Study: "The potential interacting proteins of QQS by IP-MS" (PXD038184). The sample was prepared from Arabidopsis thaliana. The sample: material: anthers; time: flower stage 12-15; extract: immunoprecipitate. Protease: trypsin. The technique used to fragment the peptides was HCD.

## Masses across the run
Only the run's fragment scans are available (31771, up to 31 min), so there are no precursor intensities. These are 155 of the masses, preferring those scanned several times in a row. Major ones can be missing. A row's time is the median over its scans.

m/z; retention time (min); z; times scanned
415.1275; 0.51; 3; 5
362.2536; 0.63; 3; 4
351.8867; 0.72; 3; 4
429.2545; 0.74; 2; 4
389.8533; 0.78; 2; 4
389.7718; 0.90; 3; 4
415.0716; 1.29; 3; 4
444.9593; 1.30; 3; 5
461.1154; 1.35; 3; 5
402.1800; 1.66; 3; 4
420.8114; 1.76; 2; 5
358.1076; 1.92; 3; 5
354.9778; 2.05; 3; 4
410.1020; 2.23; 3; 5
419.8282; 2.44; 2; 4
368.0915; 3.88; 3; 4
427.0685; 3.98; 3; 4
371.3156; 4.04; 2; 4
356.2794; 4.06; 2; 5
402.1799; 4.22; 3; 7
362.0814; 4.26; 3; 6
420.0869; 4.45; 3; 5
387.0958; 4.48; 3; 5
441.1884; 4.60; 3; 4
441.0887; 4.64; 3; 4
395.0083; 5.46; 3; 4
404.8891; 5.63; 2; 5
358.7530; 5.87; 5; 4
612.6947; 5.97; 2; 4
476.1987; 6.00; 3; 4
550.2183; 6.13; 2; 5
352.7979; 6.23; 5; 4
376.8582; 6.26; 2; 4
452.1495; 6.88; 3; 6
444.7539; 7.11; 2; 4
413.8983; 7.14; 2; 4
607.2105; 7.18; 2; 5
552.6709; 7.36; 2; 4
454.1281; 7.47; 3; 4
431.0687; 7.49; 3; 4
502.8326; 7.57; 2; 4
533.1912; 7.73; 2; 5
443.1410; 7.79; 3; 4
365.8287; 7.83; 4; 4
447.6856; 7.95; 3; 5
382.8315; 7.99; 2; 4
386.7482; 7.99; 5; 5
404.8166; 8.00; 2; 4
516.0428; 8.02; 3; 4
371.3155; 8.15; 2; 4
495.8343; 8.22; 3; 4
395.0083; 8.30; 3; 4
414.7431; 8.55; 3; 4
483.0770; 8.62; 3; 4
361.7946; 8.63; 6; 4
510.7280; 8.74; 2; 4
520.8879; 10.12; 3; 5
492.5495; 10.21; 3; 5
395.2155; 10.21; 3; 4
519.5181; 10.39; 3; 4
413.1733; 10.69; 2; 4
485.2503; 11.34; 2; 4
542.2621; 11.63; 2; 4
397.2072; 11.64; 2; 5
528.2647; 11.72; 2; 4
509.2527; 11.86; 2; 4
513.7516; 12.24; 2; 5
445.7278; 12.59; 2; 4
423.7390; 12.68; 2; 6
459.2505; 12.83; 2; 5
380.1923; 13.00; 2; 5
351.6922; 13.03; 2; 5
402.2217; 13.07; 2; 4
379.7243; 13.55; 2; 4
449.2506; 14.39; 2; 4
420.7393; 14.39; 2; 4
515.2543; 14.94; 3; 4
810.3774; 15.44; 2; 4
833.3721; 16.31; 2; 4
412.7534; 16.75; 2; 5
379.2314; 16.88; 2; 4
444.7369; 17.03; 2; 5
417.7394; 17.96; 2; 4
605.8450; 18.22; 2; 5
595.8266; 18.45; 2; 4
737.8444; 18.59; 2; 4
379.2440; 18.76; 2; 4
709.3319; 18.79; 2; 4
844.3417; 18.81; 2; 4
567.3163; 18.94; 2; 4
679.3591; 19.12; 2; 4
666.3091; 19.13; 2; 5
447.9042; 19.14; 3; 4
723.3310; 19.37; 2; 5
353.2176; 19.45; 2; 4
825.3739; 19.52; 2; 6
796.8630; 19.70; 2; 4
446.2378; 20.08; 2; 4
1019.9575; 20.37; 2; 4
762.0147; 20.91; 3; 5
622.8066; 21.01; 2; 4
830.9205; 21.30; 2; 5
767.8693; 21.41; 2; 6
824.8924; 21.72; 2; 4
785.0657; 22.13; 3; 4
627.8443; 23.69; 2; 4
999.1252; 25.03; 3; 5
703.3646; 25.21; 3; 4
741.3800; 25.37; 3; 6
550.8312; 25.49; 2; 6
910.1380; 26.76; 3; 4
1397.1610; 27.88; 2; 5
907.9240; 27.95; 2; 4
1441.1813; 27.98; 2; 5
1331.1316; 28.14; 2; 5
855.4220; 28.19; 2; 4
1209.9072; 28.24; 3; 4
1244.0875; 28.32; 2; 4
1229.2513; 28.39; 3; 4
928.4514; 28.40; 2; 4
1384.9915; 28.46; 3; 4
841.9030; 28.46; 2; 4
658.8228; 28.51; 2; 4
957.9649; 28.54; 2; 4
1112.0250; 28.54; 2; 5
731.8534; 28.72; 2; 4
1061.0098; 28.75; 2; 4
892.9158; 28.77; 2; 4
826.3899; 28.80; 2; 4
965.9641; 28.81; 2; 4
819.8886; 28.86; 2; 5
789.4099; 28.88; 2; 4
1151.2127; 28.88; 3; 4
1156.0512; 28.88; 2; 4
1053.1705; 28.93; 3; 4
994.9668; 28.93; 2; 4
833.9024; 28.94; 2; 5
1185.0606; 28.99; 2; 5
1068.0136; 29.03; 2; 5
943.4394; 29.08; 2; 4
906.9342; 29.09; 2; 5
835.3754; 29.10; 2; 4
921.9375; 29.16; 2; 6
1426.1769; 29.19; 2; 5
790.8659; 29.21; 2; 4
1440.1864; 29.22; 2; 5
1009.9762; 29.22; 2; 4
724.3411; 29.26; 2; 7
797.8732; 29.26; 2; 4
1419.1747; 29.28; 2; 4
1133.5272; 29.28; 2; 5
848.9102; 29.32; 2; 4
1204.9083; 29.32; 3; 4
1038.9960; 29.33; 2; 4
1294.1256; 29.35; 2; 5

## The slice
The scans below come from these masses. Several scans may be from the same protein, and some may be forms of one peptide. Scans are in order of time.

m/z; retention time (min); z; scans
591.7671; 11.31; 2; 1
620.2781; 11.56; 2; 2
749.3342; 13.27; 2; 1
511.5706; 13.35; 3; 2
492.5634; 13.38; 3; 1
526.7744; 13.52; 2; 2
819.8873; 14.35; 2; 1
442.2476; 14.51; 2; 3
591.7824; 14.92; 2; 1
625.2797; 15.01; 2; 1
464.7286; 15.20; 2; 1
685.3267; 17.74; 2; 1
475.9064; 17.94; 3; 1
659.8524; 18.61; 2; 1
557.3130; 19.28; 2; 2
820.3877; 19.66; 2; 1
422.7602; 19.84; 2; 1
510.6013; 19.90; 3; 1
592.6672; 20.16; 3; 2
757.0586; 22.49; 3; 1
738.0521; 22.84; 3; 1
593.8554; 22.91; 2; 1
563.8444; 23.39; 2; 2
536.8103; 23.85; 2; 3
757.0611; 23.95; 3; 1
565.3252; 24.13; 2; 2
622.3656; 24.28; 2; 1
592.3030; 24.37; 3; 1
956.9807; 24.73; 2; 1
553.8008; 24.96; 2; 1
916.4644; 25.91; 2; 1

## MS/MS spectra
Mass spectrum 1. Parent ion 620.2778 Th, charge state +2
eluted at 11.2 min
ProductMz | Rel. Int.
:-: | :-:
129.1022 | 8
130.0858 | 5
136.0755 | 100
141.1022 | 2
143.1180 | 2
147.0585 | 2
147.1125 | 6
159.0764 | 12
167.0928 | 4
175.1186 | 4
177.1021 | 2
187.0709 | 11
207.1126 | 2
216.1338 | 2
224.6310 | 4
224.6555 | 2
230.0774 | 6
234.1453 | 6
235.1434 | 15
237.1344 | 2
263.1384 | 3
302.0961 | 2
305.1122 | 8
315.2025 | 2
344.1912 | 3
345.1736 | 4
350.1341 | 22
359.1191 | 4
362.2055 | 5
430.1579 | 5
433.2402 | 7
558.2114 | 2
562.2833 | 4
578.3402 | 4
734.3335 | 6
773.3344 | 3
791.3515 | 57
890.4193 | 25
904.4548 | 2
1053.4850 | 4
Annotation: immonium Y 136.08; y7 791.35; y8 890.42; b3 350.13; int YV-CO 235.14; a2 159.08; b2 187.07; y1-H2O 129.10; y4 433.24; y2 234.15; y6 734.33; int GD[Carbamidomethyl] 230.08; y1 147.11; int GD[Carbamidomethyl]EA 430.16; y1-NH3 130.09; y3 362.21; y9 1053.49; y3-NH3 345.17; int GD[Carbamidomethyl]E 359.12; y5 562.28; y3-H2O 344.19; int YV 263.14; y7-H2O 773.33; y2-H2O 216.13; int D[Carbamidomethyl]E 302.10
Putative IDs:
1) DAYVGD[Carbamidomethyl]EAQSK | 70%
Protein: Actin-7 (ACT7, P53492) (or a close relative), if the peptide is right

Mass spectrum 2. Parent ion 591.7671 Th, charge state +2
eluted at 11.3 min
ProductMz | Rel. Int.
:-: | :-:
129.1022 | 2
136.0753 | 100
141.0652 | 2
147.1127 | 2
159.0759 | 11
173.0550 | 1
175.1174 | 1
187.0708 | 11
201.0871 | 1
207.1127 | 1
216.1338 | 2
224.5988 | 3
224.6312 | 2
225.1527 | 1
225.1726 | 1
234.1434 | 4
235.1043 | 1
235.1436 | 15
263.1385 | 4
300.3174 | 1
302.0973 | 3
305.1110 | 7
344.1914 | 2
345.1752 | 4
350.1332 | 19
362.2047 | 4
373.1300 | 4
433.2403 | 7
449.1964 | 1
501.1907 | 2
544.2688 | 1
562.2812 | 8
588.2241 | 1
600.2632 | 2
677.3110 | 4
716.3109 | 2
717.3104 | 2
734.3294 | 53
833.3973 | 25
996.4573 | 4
Annotation: immonium Y 136.08; y7 734.33; y8 833.40; b3 350.13; int YV-CO 235.14; a2 159.08; b2 187.07; y5 562.28; y4 433.24; y3-NH3 345.18; y9 996.46; y2 234.14; y6 677.31; int YV 263.14; y3 362.20; int GDE 302.10; y1 147.11; y3-H2O 344.19; y7-NH3 717.31; y1-H2O 129.10; y7-H2O 716.31; y2-H2O 216.13; int EA 201.09; y5-H2O 544.27; int GD 173.06; b4 449.20
Putative IDs:
1) DAYVGDEAQSK | 99%
Protein: Actin-7 (ACT7, P53492) (or a close relative)

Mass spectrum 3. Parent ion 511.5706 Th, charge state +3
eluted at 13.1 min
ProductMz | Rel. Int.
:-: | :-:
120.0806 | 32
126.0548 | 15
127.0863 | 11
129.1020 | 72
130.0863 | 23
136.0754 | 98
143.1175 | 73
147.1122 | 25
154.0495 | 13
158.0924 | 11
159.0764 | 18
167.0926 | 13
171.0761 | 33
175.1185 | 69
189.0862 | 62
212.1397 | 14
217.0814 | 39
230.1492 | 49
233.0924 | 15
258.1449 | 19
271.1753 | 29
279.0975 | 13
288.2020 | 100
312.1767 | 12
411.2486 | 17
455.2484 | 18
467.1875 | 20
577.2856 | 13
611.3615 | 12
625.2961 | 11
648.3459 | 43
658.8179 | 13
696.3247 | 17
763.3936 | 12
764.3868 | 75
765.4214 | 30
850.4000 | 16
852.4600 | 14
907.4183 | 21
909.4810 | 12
Annotation: none
Putative IDs: no confident match

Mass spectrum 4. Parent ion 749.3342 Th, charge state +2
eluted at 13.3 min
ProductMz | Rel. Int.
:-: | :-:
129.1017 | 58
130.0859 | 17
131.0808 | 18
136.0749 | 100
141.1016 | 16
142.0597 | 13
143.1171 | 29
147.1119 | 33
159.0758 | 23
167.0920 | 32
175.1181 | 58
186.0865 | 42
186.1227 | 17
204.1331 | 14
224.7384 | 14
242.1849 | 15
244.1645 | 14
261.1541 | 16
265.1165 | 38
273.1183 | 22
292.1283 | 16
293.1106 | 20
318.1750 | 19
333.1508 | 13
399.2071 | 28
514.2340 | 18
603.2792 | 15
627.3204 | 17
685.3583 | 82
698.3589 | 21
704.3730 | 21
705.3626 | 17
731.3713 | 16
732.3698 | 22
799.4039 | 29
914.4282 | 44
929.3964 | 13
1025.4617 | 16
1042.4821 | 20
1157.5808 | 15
Annotation: immonium Y 136.07; y1 175.12; y8 914.43; a2 265.12; y7 799.40; y3 399.21; y6 698.36; y9 1042.48; b2 293.11; y4 514.23; y5 627.32; int YQ 292.13; y9-NH3 1025.46; y10 2+ 603.28
Putative IDs:
1) EYYQDTALDSHR | 99%
Protein: Red chlorophyll catabolite reductase, chloroplastic (RCCR, Q8LDU4)

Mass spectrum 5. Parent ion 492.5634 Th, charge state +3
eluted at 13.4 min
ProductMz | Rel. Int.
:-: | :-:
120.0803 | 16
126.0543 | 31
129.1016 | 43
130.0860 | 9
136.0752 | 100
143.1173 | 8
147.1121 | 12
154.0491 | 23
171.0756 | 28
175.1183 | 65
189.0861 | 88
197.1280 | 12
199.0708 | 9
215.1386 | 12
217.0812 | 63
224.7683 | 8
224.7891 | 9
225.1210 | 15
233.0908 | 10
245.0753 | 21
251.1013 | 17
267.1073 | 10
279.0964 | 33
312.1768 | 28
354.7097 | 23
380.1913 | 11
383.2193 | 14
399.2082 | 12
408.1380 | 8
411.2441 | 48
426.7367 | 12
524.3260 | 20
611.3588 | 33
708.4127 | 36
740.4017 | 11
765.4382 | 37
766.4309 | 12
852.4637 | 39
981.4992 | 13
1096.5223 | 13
Annotation: immonium Y 136.08; a2 189.09; y1 175.12; b2 217.08; y3 411.24; y8 852.46; y7 765.44; y6 708.41; y5 611.36; int YD 279.10; y2 312.18; y6 2+ 354.71; int DE 245.08; y4 524.33; int YD-CO 251.10; y7 2+ 383.22; y10 1096.52; y9 981.50; y8 2+ 426.74; b2-H2O 199.07; int EYD 408.14
Putative IDs:
1) SEYDESGPSIVHR | 99%
Protein: Actin-7 (ACT7, P53492)

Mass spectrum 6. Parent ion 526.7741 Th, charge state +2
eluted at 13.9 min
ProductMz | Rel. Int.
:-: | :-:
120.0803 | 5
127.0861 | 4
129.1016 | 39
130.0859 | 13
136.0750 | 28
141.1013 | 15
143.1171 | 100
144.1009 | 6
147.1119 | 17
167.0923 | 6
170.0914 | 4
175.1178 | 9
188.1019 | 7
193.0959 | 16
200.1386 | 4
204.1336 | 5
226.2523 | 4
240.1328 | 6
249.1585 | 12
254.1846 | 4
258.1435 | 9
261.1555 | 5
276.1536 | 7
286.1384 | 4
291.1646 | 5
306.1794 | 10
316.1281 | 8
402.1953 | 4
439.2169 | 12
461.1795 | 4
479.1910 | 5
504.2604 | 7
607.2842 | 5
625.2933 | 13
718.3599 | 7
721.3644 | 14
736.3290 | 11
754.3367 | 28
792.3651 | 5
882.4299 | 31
Annotation: a1 143.12; y1-H2O 129.10; y6 882.43; immonium Y 136.08; y5 754.34; y1 147.11; y4 625.29; y1-NH3 130.09; y3 439.22; y5-H2O 736.33; y2-H2O 258.14; int EW 316.13; y2 276.15; int EWY 479.19; y4-H2O 607.28; int EWY-H2O 461.18
Putative IDs:
1) [Carbamidomethyl]-IKEWYEK | 90%
Protein: Keratin, type I cytoskeletal 10 (KRT10, P13645, Homo sapiens) (or a close relative), a common contaminant

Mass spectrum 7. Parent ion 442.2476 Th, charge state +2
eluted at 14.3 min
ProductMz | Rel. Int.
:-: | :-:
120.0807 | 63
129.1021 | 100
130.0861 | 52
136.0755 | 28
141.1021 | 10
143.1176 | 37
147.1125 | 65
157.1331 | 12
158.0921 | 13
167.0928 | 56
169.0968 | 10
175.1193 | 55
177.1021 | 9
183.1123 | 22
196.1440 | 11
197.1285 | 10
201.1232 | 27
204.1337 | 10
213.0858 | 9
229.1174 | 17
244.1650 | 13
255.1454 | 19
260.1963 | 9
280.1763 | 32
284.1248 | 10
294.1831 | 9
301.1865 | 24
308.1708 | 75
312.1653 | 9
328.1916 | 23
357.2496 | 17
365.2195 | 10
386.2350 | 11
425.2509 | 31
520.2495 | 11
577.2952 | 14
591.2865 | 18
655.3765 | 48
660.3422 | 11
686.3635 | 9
Annotation: y1-H2O 129.10; y1 147.11; y1-NH3 130.09; y6 655.38; a2 201.12; y6 2+ 328.19; b2 229.12; y3 357.25; y2 260.20
Putative IDs:
1) IDPNSPLK | 95%
Protein: Alcohol dehydrogenase-like 3 (At1g32780, A1L4Y2)

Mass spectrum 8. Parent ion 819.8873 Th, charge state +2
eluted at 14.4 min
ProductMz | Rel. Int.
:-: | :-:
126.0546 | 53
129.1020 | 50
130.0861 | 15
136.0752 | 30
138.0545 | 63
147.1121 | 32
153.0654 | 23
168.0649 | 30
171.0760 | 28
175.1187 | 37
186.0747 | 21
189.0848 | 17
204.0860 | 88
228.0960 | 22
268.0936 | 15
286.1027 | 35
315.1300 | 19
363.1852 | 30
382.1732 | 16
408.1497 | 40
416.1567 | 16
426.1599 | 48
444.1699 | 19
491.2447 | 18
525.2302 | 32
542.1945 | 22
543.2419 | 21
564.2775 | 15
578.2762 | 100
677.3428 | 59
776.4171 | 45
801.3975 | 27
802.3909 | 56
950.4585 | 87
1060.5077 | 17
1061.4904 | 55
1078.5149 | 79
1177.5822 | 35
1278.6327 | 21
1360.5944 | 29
Annotation: y5 578.28; y8 950.46; y9 1078.51; y6 677.34; b10 1061.49; y1-H2O 129.10; y7 776.42; y10 1177.58; y1 147.11; y3 363.19; b6-H2O 543.24; y11 1278.63; b5-H2O 444.17; y4 491.24; y9-H2O 1060.51; a2 189.08; y1-NH3 130.09
Putative IDs:
1) ESGSTVQC[Propionamide]VVSQSEK | 90%
Protein: Aspartate--tRNA ligase 2, cytoplasmic (IBI1, Q9M084)

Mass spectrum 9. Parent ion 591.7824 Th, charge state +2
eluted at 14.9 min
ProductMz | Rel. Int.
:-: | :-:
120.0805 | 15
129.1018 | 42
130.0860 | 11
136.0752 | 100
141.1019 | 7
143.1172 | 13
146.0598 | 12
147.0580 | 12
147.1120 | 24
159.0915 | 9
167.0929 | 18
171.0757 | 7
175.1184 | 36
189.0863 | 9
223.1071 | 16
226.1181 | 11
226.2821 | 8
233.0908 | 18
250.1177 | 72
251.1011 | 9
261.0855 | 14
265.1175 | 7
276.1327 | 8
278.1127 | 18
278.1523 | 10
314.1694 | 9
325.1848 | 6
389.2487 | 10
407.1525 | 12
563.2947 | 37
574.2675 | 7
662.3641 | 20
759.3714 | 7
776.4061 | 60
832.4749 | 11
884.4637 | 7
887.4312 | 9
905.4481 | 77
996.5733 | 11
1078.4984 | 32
Annotation: immonium Y 136.08; y7 905.45; a2 250.12; y6 776.41; y4 563.29; y1 175.12; y5 662.36; b2 278.11; b2-NH3 261.09; b3 407.15; y3 389.25; y7-H2O 887.43
Putative IDs:
1) NYENVC[Propionamide]TLR | 90%
Protein: Bifunctional dTDP-4-dehydrorhamnose 3,5-epimerase/dTDP-4-dehydrorhamnose reductase (NRS/ER, Q9LQ04)

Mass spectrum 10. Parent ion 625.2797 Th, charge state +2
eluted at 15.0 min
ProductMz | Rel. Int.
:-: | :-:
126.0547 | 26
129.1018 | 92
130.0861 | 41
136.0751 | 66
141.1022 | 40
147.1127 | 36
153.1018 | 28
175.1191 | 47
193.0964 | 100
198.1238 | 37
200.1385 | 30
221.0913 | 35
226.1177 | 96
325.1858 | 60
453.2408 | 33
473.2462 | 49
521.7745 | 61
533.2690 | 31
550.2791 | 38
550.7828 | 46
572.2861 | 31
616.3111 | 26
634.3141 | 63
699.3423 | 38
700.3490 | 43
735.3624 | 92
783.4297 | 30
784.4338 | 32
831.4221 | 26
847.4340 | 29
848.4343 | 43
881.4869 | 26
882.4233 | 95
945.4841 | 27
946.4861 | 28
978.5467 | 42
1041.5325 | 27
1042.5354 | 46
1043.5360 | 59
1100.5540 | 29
Annotation: a2 193.10; y7 882.42; y6 735.36; immonium Y 136.08; y5 634.31; y1 175.12; b2 221.09; y4 533.27; y5-H2O 616.31
Putative IDs:
1) GYM[Oxidation]FTTTAE[Carbamidomethyl]R | 70%
Protein: Actin-7 (ACT7, P53492) (or a close relative), if the peptide is right

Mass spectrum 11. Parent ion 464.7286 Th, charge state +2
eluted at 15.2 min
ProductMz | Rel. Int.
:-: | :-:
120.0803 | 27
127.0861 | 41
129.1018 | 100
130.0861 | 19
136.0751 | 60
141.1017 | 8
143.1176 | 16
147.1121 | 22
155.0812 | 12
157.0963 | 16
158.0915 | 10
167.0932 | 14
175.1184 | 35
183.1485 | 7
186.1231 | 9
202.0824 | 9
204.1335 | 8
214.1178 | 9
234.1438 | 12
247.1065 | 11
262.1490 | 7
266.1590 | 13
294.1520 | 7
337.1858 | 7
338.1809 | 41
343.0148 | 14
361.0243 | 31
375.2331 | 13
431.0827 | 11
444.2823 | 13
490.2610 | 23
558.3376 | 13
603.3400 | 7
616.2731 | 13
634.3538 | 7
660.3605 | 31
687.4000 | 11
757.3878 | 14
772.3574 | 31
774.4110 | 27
Annotation: a2 129.10; immonium Y 136.08; y2 338.18; y1 175.12; y6 772.36; b2 157.10; y4 616.27; y1-NH3 158.09; b3 214.12; a3 186.12
Putative IDs:
1) GVGVYDYR | 98%
Protein: 3-hydroxyacyl-CoA dehydrogenase family protein (At3g15290, Q9LDF5)
Another precursor seems to contribute: GPNGLDLSR (2+, m/z 464.75): b2 155.08; y2 262.15; y3 375.23; y4 490.26; y5 603.34; y6 660.36; y7 774.41

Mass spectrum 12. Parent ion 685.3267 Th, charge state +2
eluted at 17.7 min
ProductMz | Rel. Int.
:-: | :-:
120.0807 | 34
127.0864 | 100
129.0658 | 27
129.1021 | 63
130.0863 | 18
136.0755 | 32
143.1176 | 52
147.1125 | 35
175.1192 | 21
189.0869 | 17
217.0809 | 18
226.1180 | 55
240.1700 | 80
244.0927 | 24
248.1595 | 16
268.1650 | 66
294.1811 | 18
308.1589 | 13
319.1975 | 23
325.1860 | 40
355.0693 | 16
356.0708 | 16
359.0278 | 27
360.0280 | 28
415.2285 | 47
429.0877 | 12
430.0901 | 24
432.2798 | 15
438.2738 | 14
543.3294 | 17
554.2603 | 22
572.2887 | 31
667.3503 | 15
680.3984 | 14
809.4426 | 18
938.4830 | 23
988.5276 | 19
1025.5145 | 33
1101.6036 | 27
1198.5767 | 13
Annotation: y1-H2O 129.10; y1 147.11; immonium F 120.08; y9 1025.51; b2 129.07; b3 244.09; y3 319.20; y8 938.48; y1-NH3 130.09; y7 809.44; y2 248.16; y4 432.28; y6 680.40
Putative IDs:
1) GADTSEETFLATK | 99%
Protein: 3-hydroxyacyl-CoA dehydrogenase family protein (At3g15290, Q9LDF5)

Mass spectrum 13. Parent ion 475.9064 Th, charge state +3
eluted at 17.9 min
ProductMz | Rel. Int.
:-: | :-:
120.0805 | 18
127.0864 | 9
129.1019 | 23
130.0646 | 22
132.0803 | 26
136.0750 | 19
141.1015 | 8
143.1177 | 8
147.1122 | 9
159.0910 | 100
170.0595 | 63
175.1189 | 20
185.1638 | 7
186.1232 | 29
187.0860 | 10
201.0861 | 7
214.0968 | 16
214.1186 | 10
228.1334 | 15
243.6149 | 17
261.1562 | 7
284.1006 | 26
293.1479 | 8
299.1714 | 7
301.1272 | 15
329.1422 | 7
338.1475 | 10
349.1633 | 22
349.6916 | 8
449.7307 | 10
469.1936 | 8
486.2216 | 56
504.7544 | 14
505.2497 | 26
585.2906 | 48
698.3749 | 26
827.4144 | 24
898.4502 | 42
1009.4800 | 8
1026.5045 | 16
Annotation: immonium W 159.09; y3 486.22; y4 585.29; y7 898.45; int NV-CO 186.12; b2-NH3 284.10; y8-NH3 2+ 505.25; y5 698.37; y6 827.41; y2 349.16; y1 175.12; y3 2+ 243.61; y8 1026.50; int VQ 228.13; b2 301.13; y8-H2O 2+ 504.75; int NV 214.12; y7 2+ 449.73; y4 2+ 293.15; y5 2+ 349.69; y8-NH3 1009.48; y3-NH3 469.19; int QAE 329.14; int AE 201.09; int VQA 299.17
Putative IDs:
1) WNVQAEIVHC[Propionamide]R | 90%
Protein: Photosystem I chlorophyll a/b-binding protein 2, chloroplastic (LHCA2, Q9SYW8)

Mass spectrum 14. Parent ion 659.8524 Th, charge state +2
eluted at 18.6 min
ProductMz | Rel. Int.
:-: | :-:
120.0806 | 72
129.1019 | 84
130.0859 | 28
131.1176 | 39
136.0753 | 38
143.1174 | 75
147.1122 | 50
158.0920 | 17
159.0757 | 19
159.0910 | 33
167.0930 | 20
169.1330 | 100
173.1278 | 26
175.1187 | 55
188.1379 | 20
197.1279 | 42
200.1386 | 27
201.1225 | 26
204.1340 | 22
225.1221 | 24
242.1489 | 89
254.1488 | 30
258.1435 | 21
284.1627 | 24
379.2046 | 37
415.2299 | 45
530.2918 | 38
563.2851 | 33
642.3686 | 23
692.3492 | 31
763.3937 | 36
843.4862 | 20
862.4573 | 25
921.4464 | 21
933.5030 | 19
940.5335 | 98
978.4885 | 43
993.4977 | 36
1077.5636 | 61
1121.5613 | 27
Annotation: b2 242.15; y1-H2O 129.10; y9 1077.56; y1 147.11; y8 978.49; y6 763.39; y4 563.29; y1-NH3 130.09; b2-NH3 225.12; y2-H2O 258.14
Putative IDs:
1) IQVTNSIC[Propionamide]IEK | 75%
Protein: T10O22.4 (Q9LM39), if the peptide is right

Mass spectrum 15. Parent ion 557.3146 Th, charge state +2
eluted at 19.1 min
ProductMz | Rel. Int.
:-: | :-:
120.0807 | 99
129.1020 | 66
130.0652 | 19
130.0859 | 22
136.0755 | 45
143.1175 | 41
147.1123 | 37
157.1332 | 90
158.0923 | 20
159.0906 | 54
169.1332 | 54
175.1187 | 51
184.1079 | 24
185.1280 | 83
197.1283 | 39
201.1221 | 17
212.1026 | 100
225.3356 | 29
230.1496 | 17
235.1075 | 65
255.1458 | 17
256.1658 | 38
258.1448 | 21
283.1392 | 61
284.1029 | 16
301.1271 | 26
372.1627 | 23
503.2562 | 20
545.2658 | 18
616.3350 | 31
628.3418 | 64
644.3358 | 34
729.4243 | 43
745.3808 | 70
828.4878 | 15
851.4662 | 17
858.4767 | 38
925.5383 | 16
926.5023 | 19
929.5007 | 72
Annotation: a2 157.13; b2 185.13; y8 929.50; y6 745.38; y1 175.12; b3 256.17; y5 644.34; y1-NH3 158.09; y4 545.27; y2-NH3 255.15
Putative IDs:
1) AIALTVD[Carbamidomethyl]TPR | 75%
Protein: Glycolate oxidase 1 (GLO1, Q9LRR9) (or a close relative), if the peptide is right

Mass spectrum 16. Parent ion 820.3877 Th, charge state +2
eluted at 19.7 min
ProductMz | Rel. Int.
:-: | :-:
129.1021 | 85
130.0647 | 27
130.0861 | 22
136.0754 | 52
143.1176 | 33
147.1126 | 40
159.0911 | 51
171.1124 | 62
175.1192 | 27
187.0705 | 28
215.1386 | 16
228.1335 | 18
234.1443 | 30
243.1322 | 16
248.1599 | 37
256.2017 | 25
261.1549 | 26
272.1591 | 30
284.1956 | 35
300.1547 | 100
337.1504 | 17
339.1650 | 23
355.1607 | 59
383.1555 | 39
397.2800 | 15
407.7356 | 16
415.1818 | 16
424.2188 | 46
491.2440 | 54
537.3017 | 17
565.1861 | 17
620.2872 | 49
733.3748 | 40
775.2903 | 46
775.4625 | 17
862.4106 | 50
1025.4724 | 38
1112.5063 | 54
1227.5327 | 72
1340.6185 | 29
Annotation: b3 300.15; y1-H2O 129.10; y11 1227.53; b2 171.11; y5 491.24; y10 1112.51; immonium Y 136.08; y8 862.41; y6 620.29; y1 147.11; y7 733.37; y9 1025.47; y2 248.16; a2 143.12; a3 272.16; y12 1340.62; int GE 187.07; y1-NH3 130.09; int EL 243.13; int GELD 415.18; int EL-CO 215.14
Putative IDs:
1) LGELDSYEIEGGETK | 99%
Protein: ATP synthase subunit gamma, mitochondrial (ATPC, Q96250)

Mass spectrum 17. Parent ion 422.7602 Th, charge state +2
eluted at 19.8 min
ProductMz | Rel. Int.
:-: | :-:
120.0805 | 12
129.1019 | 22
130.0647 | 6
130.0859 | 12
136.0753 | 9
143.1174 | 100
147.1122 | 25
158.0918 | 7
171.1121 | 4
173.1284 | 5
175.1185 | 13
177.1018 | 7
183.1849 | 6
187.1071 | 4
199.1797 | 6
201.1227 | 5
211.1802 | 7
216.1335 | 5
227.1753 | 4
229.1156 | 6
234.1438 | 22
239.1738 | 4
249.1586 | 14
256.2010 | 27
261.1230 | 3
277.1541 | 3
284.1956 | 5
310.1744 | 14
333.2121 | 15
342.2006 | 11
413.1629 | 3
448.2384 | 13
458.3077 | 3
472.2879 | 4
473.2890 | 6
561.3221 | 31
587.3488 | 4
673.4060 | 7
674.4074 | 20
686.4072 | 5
Annotation: a1 143.12; y5 561.32; a2 256.20; y1 147.11; y2 234.14; y1-H2O 129.10; y6 674.41; y3 333.21; y4 448.24; y1-NH3 130.09; int LID 342.20; int LI-CO 199.18; int ID 229.12; y2-H2O 216.13; int ID-CO 201.12; b2 284.20; int VS 187.11; b1 171.11; int LI 227.18
Putative IDs:
1) [Carbamidomethyl]-ILIDVSK | 90%
Protein: Glycolate oxidase 1 (GLO1, Q9LRR9) (or a close relative)

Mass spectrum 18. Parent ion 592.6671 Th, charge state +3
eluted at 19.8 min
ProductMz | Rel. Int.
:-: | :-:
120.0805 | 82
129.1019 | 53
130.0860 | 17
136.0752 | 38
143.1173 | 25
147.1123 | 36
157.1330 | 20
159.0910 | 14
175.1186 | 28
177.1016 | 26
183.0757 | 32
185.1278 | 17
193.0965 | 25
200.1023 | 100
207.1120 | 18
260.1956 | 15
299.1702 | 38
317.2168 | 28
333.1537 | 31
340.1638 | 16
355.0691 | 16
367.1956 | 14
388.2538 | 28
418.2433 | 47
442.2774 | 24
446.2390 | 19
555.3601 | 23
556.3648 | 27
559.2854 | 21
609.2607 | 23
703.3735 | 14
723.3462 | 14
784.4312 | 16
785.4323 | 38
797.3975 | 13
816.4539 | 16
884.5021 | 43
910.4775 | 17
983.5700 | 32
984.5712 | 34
Annotation: y1 175.12; a2 157.13; b2 185.13; y8 910.48; y7 797.40
Putative IDs:
1) IAIQAGAAGIIVSNH[Carbamidomethyl]GAR | 35%
Protein: Glycolate oxidase 1 (GLO1, Q9LRR9) (or a close relative), if the peptide is right

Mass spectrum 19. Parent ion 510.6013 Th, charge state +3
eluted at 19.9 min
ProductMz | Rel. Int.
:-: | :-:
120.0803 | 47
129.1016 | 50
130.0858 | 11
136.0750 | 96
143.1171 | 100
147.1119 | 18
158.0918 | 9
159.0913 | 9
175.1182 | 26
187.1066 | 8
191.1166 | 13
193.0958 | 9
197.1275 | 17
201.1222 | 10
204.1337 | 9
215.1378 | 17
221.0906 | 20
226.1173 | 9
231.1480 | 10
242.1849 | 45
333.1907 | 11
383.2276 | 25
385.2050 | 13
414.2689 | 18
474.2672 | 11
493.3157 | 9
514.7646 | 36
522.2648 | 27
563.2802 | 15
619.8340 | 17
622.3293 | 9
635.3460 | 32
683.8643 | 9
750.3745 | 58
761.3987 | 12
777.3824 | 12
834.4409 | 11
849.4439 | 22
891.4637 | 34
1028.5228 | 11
Annotation: immonium Y 136.08; immonium F 120.08; y10 2+ 514.76; y9 891.46; y1 175.12; b2 221.09; y12 2+ 619.83; y4 474.27; y8 834.44; y10 1028.52; y1-NH3 158.09; int GAP 226.12; y14 2+ 683.86; a2 193.10
Putative IDs:
1) YGAPLHGGFGVGLER | 99%
Protein: Aspartate--tRNA ligase 2, cytoplasmic (IBI1, Q9M084)

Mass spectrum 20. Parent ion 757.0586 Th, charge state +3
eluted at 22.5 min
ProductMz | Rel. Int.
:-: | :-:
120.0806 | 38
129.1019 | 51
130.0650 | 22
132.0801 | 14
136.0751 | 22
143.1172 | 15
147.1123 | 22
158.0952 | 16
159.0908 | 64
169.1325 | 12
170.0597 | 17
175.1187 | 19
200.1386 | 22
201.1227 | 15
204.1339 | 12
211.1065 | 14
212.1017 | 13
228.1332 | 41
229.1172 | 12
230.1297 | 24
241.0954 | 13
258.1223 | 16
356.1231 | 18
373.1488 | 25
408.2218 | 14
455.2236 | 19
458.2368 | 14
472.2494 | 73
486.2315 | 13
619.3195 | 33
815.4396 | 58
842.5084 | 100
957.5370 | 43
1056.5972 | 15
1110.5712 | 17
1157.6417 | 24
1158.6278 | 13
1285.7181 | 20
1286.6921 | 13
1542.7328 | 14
Annotation: y4 472.25; immonium W 159.09; y7 815.44; y1-H2O 129.10; immonium F 120.08; y5 619.32; b3 373.15; a2 230.13; y1 147.11; y4-NH3 455.22; b2 258.12; int DI-CO 201.12; y14 1542.73; y7 2+ 408.22; a4 458.24; int PN 212.10; b4 486.23; int DI 229.12
Putative IDs:
1) WADIIKPGSVNTD[Carbamidomethyl]PVFPNNK | 35%
Protein: Photosystem I chlorophyll a/b-binding protein 2, chloroplastic (LHCA2, Q9SYW8), if the peptide is right

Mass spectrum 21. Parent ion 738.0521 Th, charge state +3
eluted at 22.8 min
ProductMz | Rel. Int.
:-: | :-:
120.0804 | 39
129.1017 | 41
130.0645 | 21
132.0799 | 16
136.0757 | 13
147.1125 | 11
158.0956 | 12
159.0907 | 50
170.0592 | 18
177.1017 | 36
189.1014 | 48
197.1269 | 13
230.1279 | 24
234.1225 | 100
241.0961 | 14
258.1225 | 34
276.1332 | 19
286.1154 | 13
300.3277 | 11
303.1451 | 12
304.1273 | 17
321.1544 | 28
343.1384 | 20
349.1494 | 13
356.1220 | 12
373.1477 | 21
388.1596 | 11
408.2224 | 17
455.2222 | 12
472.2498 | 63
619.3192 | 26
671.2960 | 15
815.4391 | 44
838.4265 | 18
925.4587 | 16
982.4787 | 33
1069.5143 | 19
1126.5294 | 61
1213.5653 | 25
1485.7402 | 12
Annotation: y4 472.25; immonium W 159.09; y7 815.44; y1-H2O 129.10; immonium F 120.08; b2 258.12; y5 619.32; a2 230.13; b3 373.15; y7 2+ 408.22; y14 1485.74; y4-NH3 455.22; y1 147.11
Putative IDs:
1) WADIIKPGSVNTDPVFPNNK | 90%
Protein: Photosystem I chlorophyll a/b-binding protein 2, chloroplastic (LHCA2, Q9SYW8)

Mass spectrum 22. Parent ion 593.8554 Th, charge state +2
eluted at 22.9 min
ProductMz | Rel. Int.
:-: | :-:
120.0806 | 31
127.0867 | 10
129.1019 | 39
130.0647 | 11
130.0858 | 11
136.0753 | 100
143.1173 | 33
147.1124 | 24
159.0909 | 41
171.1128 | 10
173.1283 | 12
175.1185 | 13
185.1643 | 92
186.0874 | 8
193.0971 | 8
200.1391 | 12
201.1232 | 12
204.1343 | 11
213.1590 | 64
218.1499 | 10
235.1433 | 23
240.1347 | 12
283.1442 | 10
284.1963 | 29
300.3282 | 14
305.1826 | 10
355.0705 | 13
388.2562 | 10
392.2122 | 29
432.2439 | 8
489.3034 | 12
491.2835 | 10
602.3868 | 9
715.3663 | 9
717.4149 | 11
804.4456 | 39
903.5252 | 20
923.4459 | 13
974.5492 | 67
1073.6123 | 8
Annotation: a2 185.16; y10 974.55; b2 213.16; y8 804.45; y1-H2O 129.10; int VA-CO 143.12; b3 284.20; y1 147.11; y9 903.53; y5 489.30; y7 717.41; y1-NH3 130.09; int VA 171.11; y4 388.26; y6 602.39; y11 1073.61
Putative IDs:
1) IVAVSDITGAIK | 95%
Protein: Glutamate dehydrogenase 1 (GDH1, Q43314)

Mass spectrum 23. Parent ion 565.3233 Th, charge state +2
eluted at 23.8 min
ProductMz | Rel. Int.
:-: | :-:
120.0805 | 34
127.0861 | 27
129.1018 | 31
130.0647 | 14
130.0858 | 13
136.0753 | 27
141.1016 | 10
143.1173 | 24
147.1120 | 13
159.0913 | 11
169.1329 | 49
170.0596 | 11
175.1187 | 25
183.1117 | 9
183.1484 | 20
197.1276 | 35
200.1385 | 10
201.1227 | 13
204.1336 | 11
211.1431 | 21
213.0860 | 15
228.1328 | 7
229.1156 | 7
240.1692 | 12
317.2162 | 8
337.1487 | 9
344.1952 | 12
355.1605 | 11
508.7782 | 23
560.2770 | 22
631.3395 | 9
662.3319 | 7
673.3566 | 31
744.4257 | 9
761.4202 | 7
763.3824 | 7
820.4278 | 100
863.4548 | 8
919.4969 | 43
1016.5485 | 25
Annotation: y7 820.43; int PV-CO 169.13; y8 919.50; int PV 197.13; immonium F 120.08; y6 673.36; y9 1016.55; y1 175.12; y9 2+ 508.78; y5 560.28; b2 211.14; a2 183.15; int PVF 344.20
Putative IDs:
1) IPVFLD[Carbamidomethyl]GGVR | 70%
Protein: Glycolate oxidase 1 (GLO1, Q9LRR9) (or a close relative), if the peptide is right

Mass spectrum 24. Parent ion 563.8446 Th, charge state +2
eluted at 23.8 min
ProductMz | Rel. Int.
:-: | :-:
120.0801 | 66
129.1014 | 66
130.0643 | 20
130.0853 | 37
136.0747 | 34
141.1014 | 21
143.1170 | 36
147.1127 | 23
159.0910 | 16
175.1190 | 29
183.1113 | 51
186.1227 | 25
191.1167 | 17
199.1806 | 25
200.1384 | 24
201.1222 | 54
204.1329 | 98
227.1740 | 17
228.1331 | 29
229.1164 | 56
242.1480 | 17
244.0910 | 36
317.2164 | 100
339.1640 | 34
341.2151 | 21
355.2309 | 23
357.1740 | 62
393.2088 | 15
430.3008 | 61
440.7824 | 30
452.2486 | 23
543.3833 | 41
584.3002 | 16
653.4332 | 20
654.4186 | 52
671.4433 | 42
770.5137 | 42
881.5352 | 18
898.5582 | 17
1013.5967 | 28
Annotation: y3 317.22; y2 204.13; y1-H2O 129.10; b3 357.17; y4 430.30; b2 229.12; a2 201.12; y7 770.51; y5 543.38; y1-NH3 130.09; b3-H2O 339.16; int QV 228.13; y2-H2O 186.12; int LL-CO 199.18; int QV-CO 200.14; y1 147.11; int QVL 341.22; y8-NH3 881.54; int LL 227.17; int LQ 242.15; y8 898.56; b5 584.30
Putative IDs:
1) DLQQVLLIGK | 60%
2) DLQVQLLIGK | 40%
Two adjacent residues could be the other way round.
Protein: CRC domain-containing protein (AXX17_At5g25750, A0A384KB69), if the peptide is right

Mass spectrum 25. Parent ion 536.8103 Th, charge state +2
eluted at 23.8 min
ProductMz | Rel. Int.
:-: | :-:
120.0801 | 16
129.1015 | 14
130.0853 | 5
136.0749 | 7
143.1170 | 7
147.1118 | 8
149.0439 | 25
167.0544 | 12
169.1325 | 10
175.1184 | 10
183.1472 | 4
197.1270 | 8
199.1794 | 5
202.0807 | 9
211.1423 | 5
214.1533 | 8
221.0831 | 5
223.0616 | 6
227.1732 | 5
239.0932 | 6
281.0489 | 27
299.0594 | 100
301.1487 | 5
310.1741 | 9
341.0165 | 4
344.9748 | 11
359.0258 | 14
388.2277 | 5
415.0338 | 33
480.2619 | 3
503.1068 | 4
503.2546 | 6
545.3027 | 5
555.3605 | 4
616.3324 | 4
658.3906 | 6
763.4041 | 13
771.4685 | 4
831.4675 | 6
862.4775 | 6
Annotation: immonium F 120.08; y7 763.40; y1 175.12; y8 862.48; y5 503.25; y4 388.23; b2 211.14; y6 616.33; a2 183.15; y9 2+ 480.26
Putative IDs:
1) IPVFLDGGVR | 99%
Protein: Glycolate oxidase 1 (GLO1, Q9LRR9) (or a close relative)

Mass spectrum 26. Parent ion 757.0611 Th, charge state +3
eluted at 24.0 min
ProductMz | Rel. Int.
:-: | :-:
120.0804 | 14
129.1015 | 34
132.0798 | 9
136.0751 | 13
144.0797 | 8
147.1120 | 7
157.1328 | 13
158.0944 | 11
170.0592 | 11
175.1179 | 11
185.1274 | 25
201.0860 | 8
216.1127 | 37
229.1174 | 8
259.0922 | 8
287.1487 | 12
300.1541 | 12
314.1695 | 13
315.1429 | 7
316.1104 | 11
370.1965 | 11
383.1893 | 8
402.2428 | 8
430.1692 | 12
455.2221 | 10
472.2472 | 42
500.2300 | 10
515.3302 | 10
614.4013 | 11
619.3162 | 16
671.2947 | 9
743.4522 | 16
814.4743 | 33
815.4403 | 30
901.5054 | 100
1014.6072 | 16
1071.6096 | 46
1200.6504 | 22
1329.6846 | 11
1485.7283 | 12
Annotation: y4 472.25; a1 216.11; y1-H2O 129.10; y7 815.44; y5 619.32; immonium F 120.08; int ADI 300.15; b3 430.17; y14 1485.73; a2 287.15; y4-NH3 455.22; b2 315.14; y1 147.11
Putative IDs:
1) [Carbamidomethyl]-WADIIKPGSVNTDPVFPNNK | 35%
Protein: Photosystem I chlorophyll a/b-binding protein 2, chloroplastic (LHCA2, Q9SYW8), if the peptide is right

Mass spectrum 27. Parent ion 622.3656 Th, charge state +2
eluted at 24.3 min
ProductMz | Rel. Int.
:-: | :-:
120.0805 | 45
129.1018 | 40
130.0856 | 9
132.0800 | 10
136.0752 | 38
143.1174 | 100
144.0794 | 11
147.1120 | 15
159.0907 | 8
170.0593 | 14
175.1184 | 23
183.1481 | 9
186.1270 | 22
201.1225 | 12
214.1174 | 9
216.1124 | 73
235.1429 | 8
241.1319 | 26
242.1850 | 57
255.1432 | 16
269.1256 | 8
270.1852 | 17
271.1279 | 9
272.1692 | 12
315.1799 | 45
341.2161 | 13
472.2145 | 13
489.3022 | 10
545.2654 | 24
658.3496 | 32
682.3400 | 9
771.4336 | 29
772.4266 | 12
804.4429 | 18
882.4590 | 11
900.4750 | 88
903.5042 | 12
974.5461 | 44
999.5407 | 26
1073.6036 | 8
Against scan 22, this peptide measures about 57.02 Da heavier. The peaks in common include that scan's y1, y5, y8, y9, y10 and y11. Moved by the same mass: scan 22's b2 to 270.19, b3 to 341.22.
Annotation: a1 143.12; a2 242.19; y10 974.55; y1-H2O 129.10; y8 804.44; b2 270.19; y1 147.11; b3 341.22; y9 903.50; y5 489.30; y1-NH3 130.09; y11 1073.60
Putative IDs:
1) [Carbamidomethyl]-IVAVSDITGAIK | 80%
Protein: Glutamate dehydrogenase 1 (GDH1, Q43314), if the peptide is right

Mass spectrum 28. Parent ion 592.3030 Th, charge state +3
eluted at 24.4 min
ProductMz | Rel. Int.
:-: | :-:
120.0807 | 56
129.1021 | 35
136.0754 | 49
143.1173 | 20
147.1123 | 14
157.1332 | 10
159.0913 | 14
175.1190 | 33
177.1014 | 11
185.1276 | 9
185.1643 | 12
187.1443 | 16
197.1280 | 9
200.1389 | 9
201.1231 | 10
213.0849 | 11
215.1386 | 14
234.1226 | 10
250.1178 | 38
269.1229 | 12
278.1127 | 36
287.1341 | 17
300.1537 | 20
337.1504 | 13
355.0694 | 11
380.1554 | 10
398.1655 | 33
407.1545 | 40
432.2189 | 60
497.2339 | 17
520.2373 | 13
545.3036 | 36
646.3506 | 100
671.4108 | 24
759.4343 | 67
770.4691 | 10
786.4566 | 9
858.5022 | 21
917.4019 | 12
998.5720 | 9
Annotation: y6 646.35; y7 759.43; y4 432.22; immonium Y 136.08; b3 407.15; a2 250.12; b2 278.11; y5 545.30; int PDGQ 398.17; y1 175.12; y8 858.50; int PDGQV 497.23; y2-NH3 287.13; int IT-CO 187.14; int IT 215.14; b4 520.24; b8 917.40; int PD 213.08; int IT-H2O 197.13
Putative IDs:
1) NYELPDGQVITIGAER | 99%
Protein: Actin-7 (ACT7, P53492) (or a close relative)

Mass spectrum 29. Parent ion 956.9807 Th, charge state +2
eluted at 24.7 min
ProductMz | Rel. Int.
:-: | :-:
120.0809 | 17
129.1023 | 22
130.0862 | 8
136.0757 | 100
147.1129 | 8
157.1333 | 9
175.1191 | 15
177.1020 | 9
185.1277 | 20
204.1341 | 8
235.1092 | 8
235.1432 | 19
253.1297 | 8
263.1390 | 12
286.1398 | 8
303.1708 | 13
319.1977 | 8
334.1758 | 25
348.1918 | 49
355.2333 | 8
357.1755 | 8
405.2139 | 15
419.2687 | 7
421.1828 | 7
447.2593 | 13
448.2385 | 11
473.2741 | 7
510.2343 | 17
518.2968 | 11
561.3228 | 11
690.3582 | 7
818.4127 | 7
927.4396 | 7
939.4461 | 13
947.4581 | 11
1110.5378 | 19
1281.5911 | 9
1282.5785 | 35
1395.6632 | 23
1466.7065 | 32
Annotation: immonium Y 136.08; b3 348.19; y10 1282.58; y12 1466.71; int AYV 334.18; y11 1395.66; y1-H2O 129.10; b2 185.13; y9 1110.54; int YV-CO 235.14; int AYVA 405.21; b4 447.26; int YV 263.14; y4 448.24; y8 947.46; y5 561.32; b5 518.30; a2 157.13; int AY 235.11; y3 319.20; y1-NH3 130.09; y1 147.11; int ALD[Carbamidomethyl] 357.18; int LD[Carbamidomethyl] 286.14
Putative IDs:
1) LAYVALD[Carbamidomethyl]YEQELETAK | 90%
Protein: Actin-7 (ACT7, P53492)

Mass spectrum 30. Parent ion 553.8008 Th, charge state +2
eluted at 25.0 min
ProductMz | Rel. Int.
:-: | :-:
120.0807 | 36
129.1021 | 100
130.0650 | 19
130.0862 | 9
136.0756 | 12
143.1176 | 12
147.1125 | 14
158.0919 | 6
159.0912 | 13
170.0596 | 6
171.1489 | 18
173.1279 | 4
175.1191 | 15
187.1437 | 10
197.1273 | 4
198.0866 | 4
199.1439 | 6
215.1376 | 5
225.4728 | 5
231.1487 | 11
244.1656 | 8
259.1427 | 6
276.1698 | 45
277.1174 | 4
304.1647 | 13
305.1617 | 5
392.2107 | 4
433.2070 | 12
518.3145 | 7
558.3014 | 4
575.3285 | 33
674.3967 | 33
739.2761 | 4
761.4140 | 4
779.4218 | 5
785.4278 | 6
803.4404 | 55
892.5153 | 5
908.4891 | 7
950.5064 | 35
Annotation: a1 129.10; y7 803.44; a2 276.17; immonium F 120.08; y8 950.51; y5 575.33; y6 674.40; y1 175.12; b2 304.16; b3 433.21; y1-NH3 158.09; y2-NH3 305.16; y5-NH3 558.30; int FE 277.12; int PV 197.13
Putative IDs:
1) [Carbamidomethyl]-VFEVGPVFR | 85%
Protein: Aspartate--tRNA ligase 2, cytoplasmic (IBI1, Q9M084) (or a close relative)

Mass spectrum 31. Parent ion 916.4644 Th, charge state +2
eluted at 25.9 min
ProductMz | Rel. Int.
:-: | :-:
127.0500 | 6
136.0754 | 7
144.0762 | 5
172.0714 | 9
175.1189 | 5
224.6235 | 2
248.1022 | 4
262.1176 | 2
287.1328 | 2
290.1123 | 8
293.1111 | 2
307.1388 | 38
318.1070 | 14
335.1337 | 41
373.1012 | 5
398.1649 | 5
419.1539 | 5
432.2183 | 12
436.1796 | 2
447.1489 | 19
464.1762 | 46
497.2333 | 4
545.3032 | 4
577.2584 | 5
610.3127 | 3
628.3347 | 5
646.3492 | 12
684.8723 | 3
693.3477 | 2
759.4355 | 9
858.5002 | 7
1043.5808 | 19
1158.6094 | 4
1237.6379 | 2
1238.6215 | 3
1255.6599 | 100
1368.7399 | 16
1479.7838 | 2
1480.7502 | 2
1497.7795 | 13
Compared with scan 28, the neutral mass is about 57.03 Da heavier. The peaks in common include that scan's y1, y4, y5, y6, y7 and y8. Shifted by that mass: that scan's b2 to 335.13, b3 to 464.18, b4 to 577.26.
Annotation: y12 1255.66; b3 464.18; b2 335.13; a2 307.14; y10 1043.58; b3-NH3 447.15; y13 1368.74; b2-NH3 318.11; y14 1497.78; y4 432.22; y6 646.35; b1 172.07; y7 759.44; immonium Y 136.08; y8 858.50; y12 2+ 628.33; a1 144.08; b4 577.26; int PDGQ 398.16; y1 175.12; int PDGQV 497.23; y11 1158.61; y5 545.30; y12-NH3 1238.62; y13 2+ 684.87; int YE 293.11; y12-H2O 1237.64; y14-NH3 1480.75; y14-H2O 1479.78; a3 436.18; y2-NH3 287.13
Putative IDs:
1) [Carbamidomethyl]-NYELPDGQVITIGAER | 75%
Protein: Actin-7 (ACT7, P53492) (or a close relative), if the peptide is right

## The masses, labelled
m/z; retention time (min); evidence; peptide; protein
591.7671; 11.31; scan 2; DAYVGDEAQSK; ACT7 (or a close relative)
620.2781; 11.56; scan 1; DAYVGD[Carbamidomethyl]EAQSK (uncertain); ACT7 (or a close relative), if the peptide is right
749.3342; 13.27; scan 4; EYYQDTALDSHR; RCCR
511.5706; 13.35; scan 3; unknown; -
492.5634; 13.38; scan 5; SEYDESGPSIVHR; ACT7
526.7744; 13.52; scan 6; [Carbamidomethyl]-IKEWYEK; KRT10 of Homo sapiens (or a close relative), a contaminant
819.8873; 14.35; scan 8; ESGSTVQC[Propionamide]VVSQSEK; IBI1
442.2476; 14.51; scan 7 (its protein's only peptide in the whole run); IDPNSPLK; At1g32780 (rests on one peptide)
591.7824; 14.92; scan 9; NYENVC[Propionamide]TLR; NRS/ER
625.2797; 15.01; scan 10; GYM[Oxidation]FTTTAE[Carbamidomethyl]R (uncertain); ACT7 (or a close relative), if the peptide is right
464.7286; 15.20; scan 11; GVGVYDYR; 3-hydroxyacyl-CoA dehydrogenase family protein (Q9LDF5)
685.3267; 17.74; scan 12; GADTSEETFLATK; 3-hydroxyacyl-CoA dehydrogenase family protein (Q9LDF5)
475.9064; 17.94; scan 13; WNVQAEIVHC[Propionamide]R; LHCA2
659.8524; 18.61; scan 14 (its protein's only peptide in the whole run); IQVTNSIC[Propionamide]IEK (uncertain); T10O22.4 (Q9LM39), if the peptide is right (rests on one peptide)
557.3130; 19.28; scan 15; AIALTVD[Carbamidomethyl]TPR (uncertain); GLO1 (or a close relative), if the peptide is right
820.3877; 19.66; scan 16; LGELDSYEIEGGETK; ATPC
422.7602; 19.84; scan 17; [Carbamidomethyl]-ILIDVSK; GLO1 (or a close relative)
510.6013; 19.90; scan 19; YGAPLHGGFGVGLER; IBI1
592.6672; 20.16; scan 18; IAIQAGAAGIIVSNH[Carbamidomethyl]GAR (only a guess); GLO1 (or a close relative), if the peptide is right
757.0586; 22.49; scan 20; WADIIKPGSVNTD[Carbamidomethyl]PVFPNNK (only a guess); LHCA2, if the peptide is right
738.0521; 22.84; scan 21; WADIIKPGSVNTDPVFPNNK; LHCA2
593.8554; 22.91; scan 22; IVAVSDITGAIK; GDH1
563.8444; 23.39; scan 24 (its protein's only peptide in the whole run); DLQQVLLIGK (uncertain); CRC domain-containing protein (A0A384KB69), if the peptide is right (rests on one peptide)
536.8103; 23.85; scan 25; IPVFLDGGVR; GLO1 (or a close relative)
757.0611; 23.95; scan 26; [Carbamidomethyl]-WADIIKPGSVNTDPVFPNNK (only a guess); LHCA2, if the peptide is right
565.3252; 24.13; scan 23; IPVFLD[Carbamidomethyl]GGVR (uncertain); GLO1 (or a close relative), if the peptide is right
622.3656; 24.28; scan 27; [Carbamidomethyl]-IVAVSDITGAIK (uncertain); GDH1, if the peptide is right
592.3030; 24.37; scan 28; NYELPDGQVITIGAER; ACT7 (or a close relative)
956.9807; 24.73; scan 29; LAYVALD[Carbamidomethyl]YEQELETAK; ACT7
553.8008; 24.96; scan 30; [Carbamidomethyl]-VFEVGPVFR; IBI1 (or a close relative)
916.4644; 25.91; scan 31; [Carbamidomethyl]-NYELPDGQVITIGAER (uncertain); ACT7 (or a close relative), if the peptide is right

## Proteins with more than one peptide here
- Scans 2, 5, 28 and 29: 4 peptides of Actin-7 (ACT7, P53492). These scans cover residues 53-63, 218-233, 241-256 and 362-374 of its 377 residues. 2 of the peptides could also come from a close relative. Scans 1, 10 and 31 may belong here too.
- Scans 8, 19 and 30: 3 peptides of Aspartate--tRNA ligase 2, cytoplasmic (IBI1, Q9M084). These scans cover residues 133-147, 322-330 and 518-532 of its 558 residues. 1 of the peptides could also come from a close relative.
- Scans 11 and 12: 2 peptides of 3-hydroxyacyl-CoA dehydrogenase family protein (At3g15290, Q9LDF5). These scans cover residues 157-169 and 277-284 of its 294 residues.
- Scans 13 and 21: 2 peptides of Photosystem I chlorophyll a/b-binding protein 2, chloroplastic (LHCA2, Q9SYW8). These scans cover residues 89-99 and 156-175 of its 257 residues. Scans 20 and 26 may belong here too.
- Scans 17 and 25: 2 peptides of Glycolate oxidase 1 (GLO1, Q9LRR9). These scans cover residues 51-57 and 280-289 of its 367 residues. Each could also come from a close relative. Scans 15, 18 and 23 may belong here too.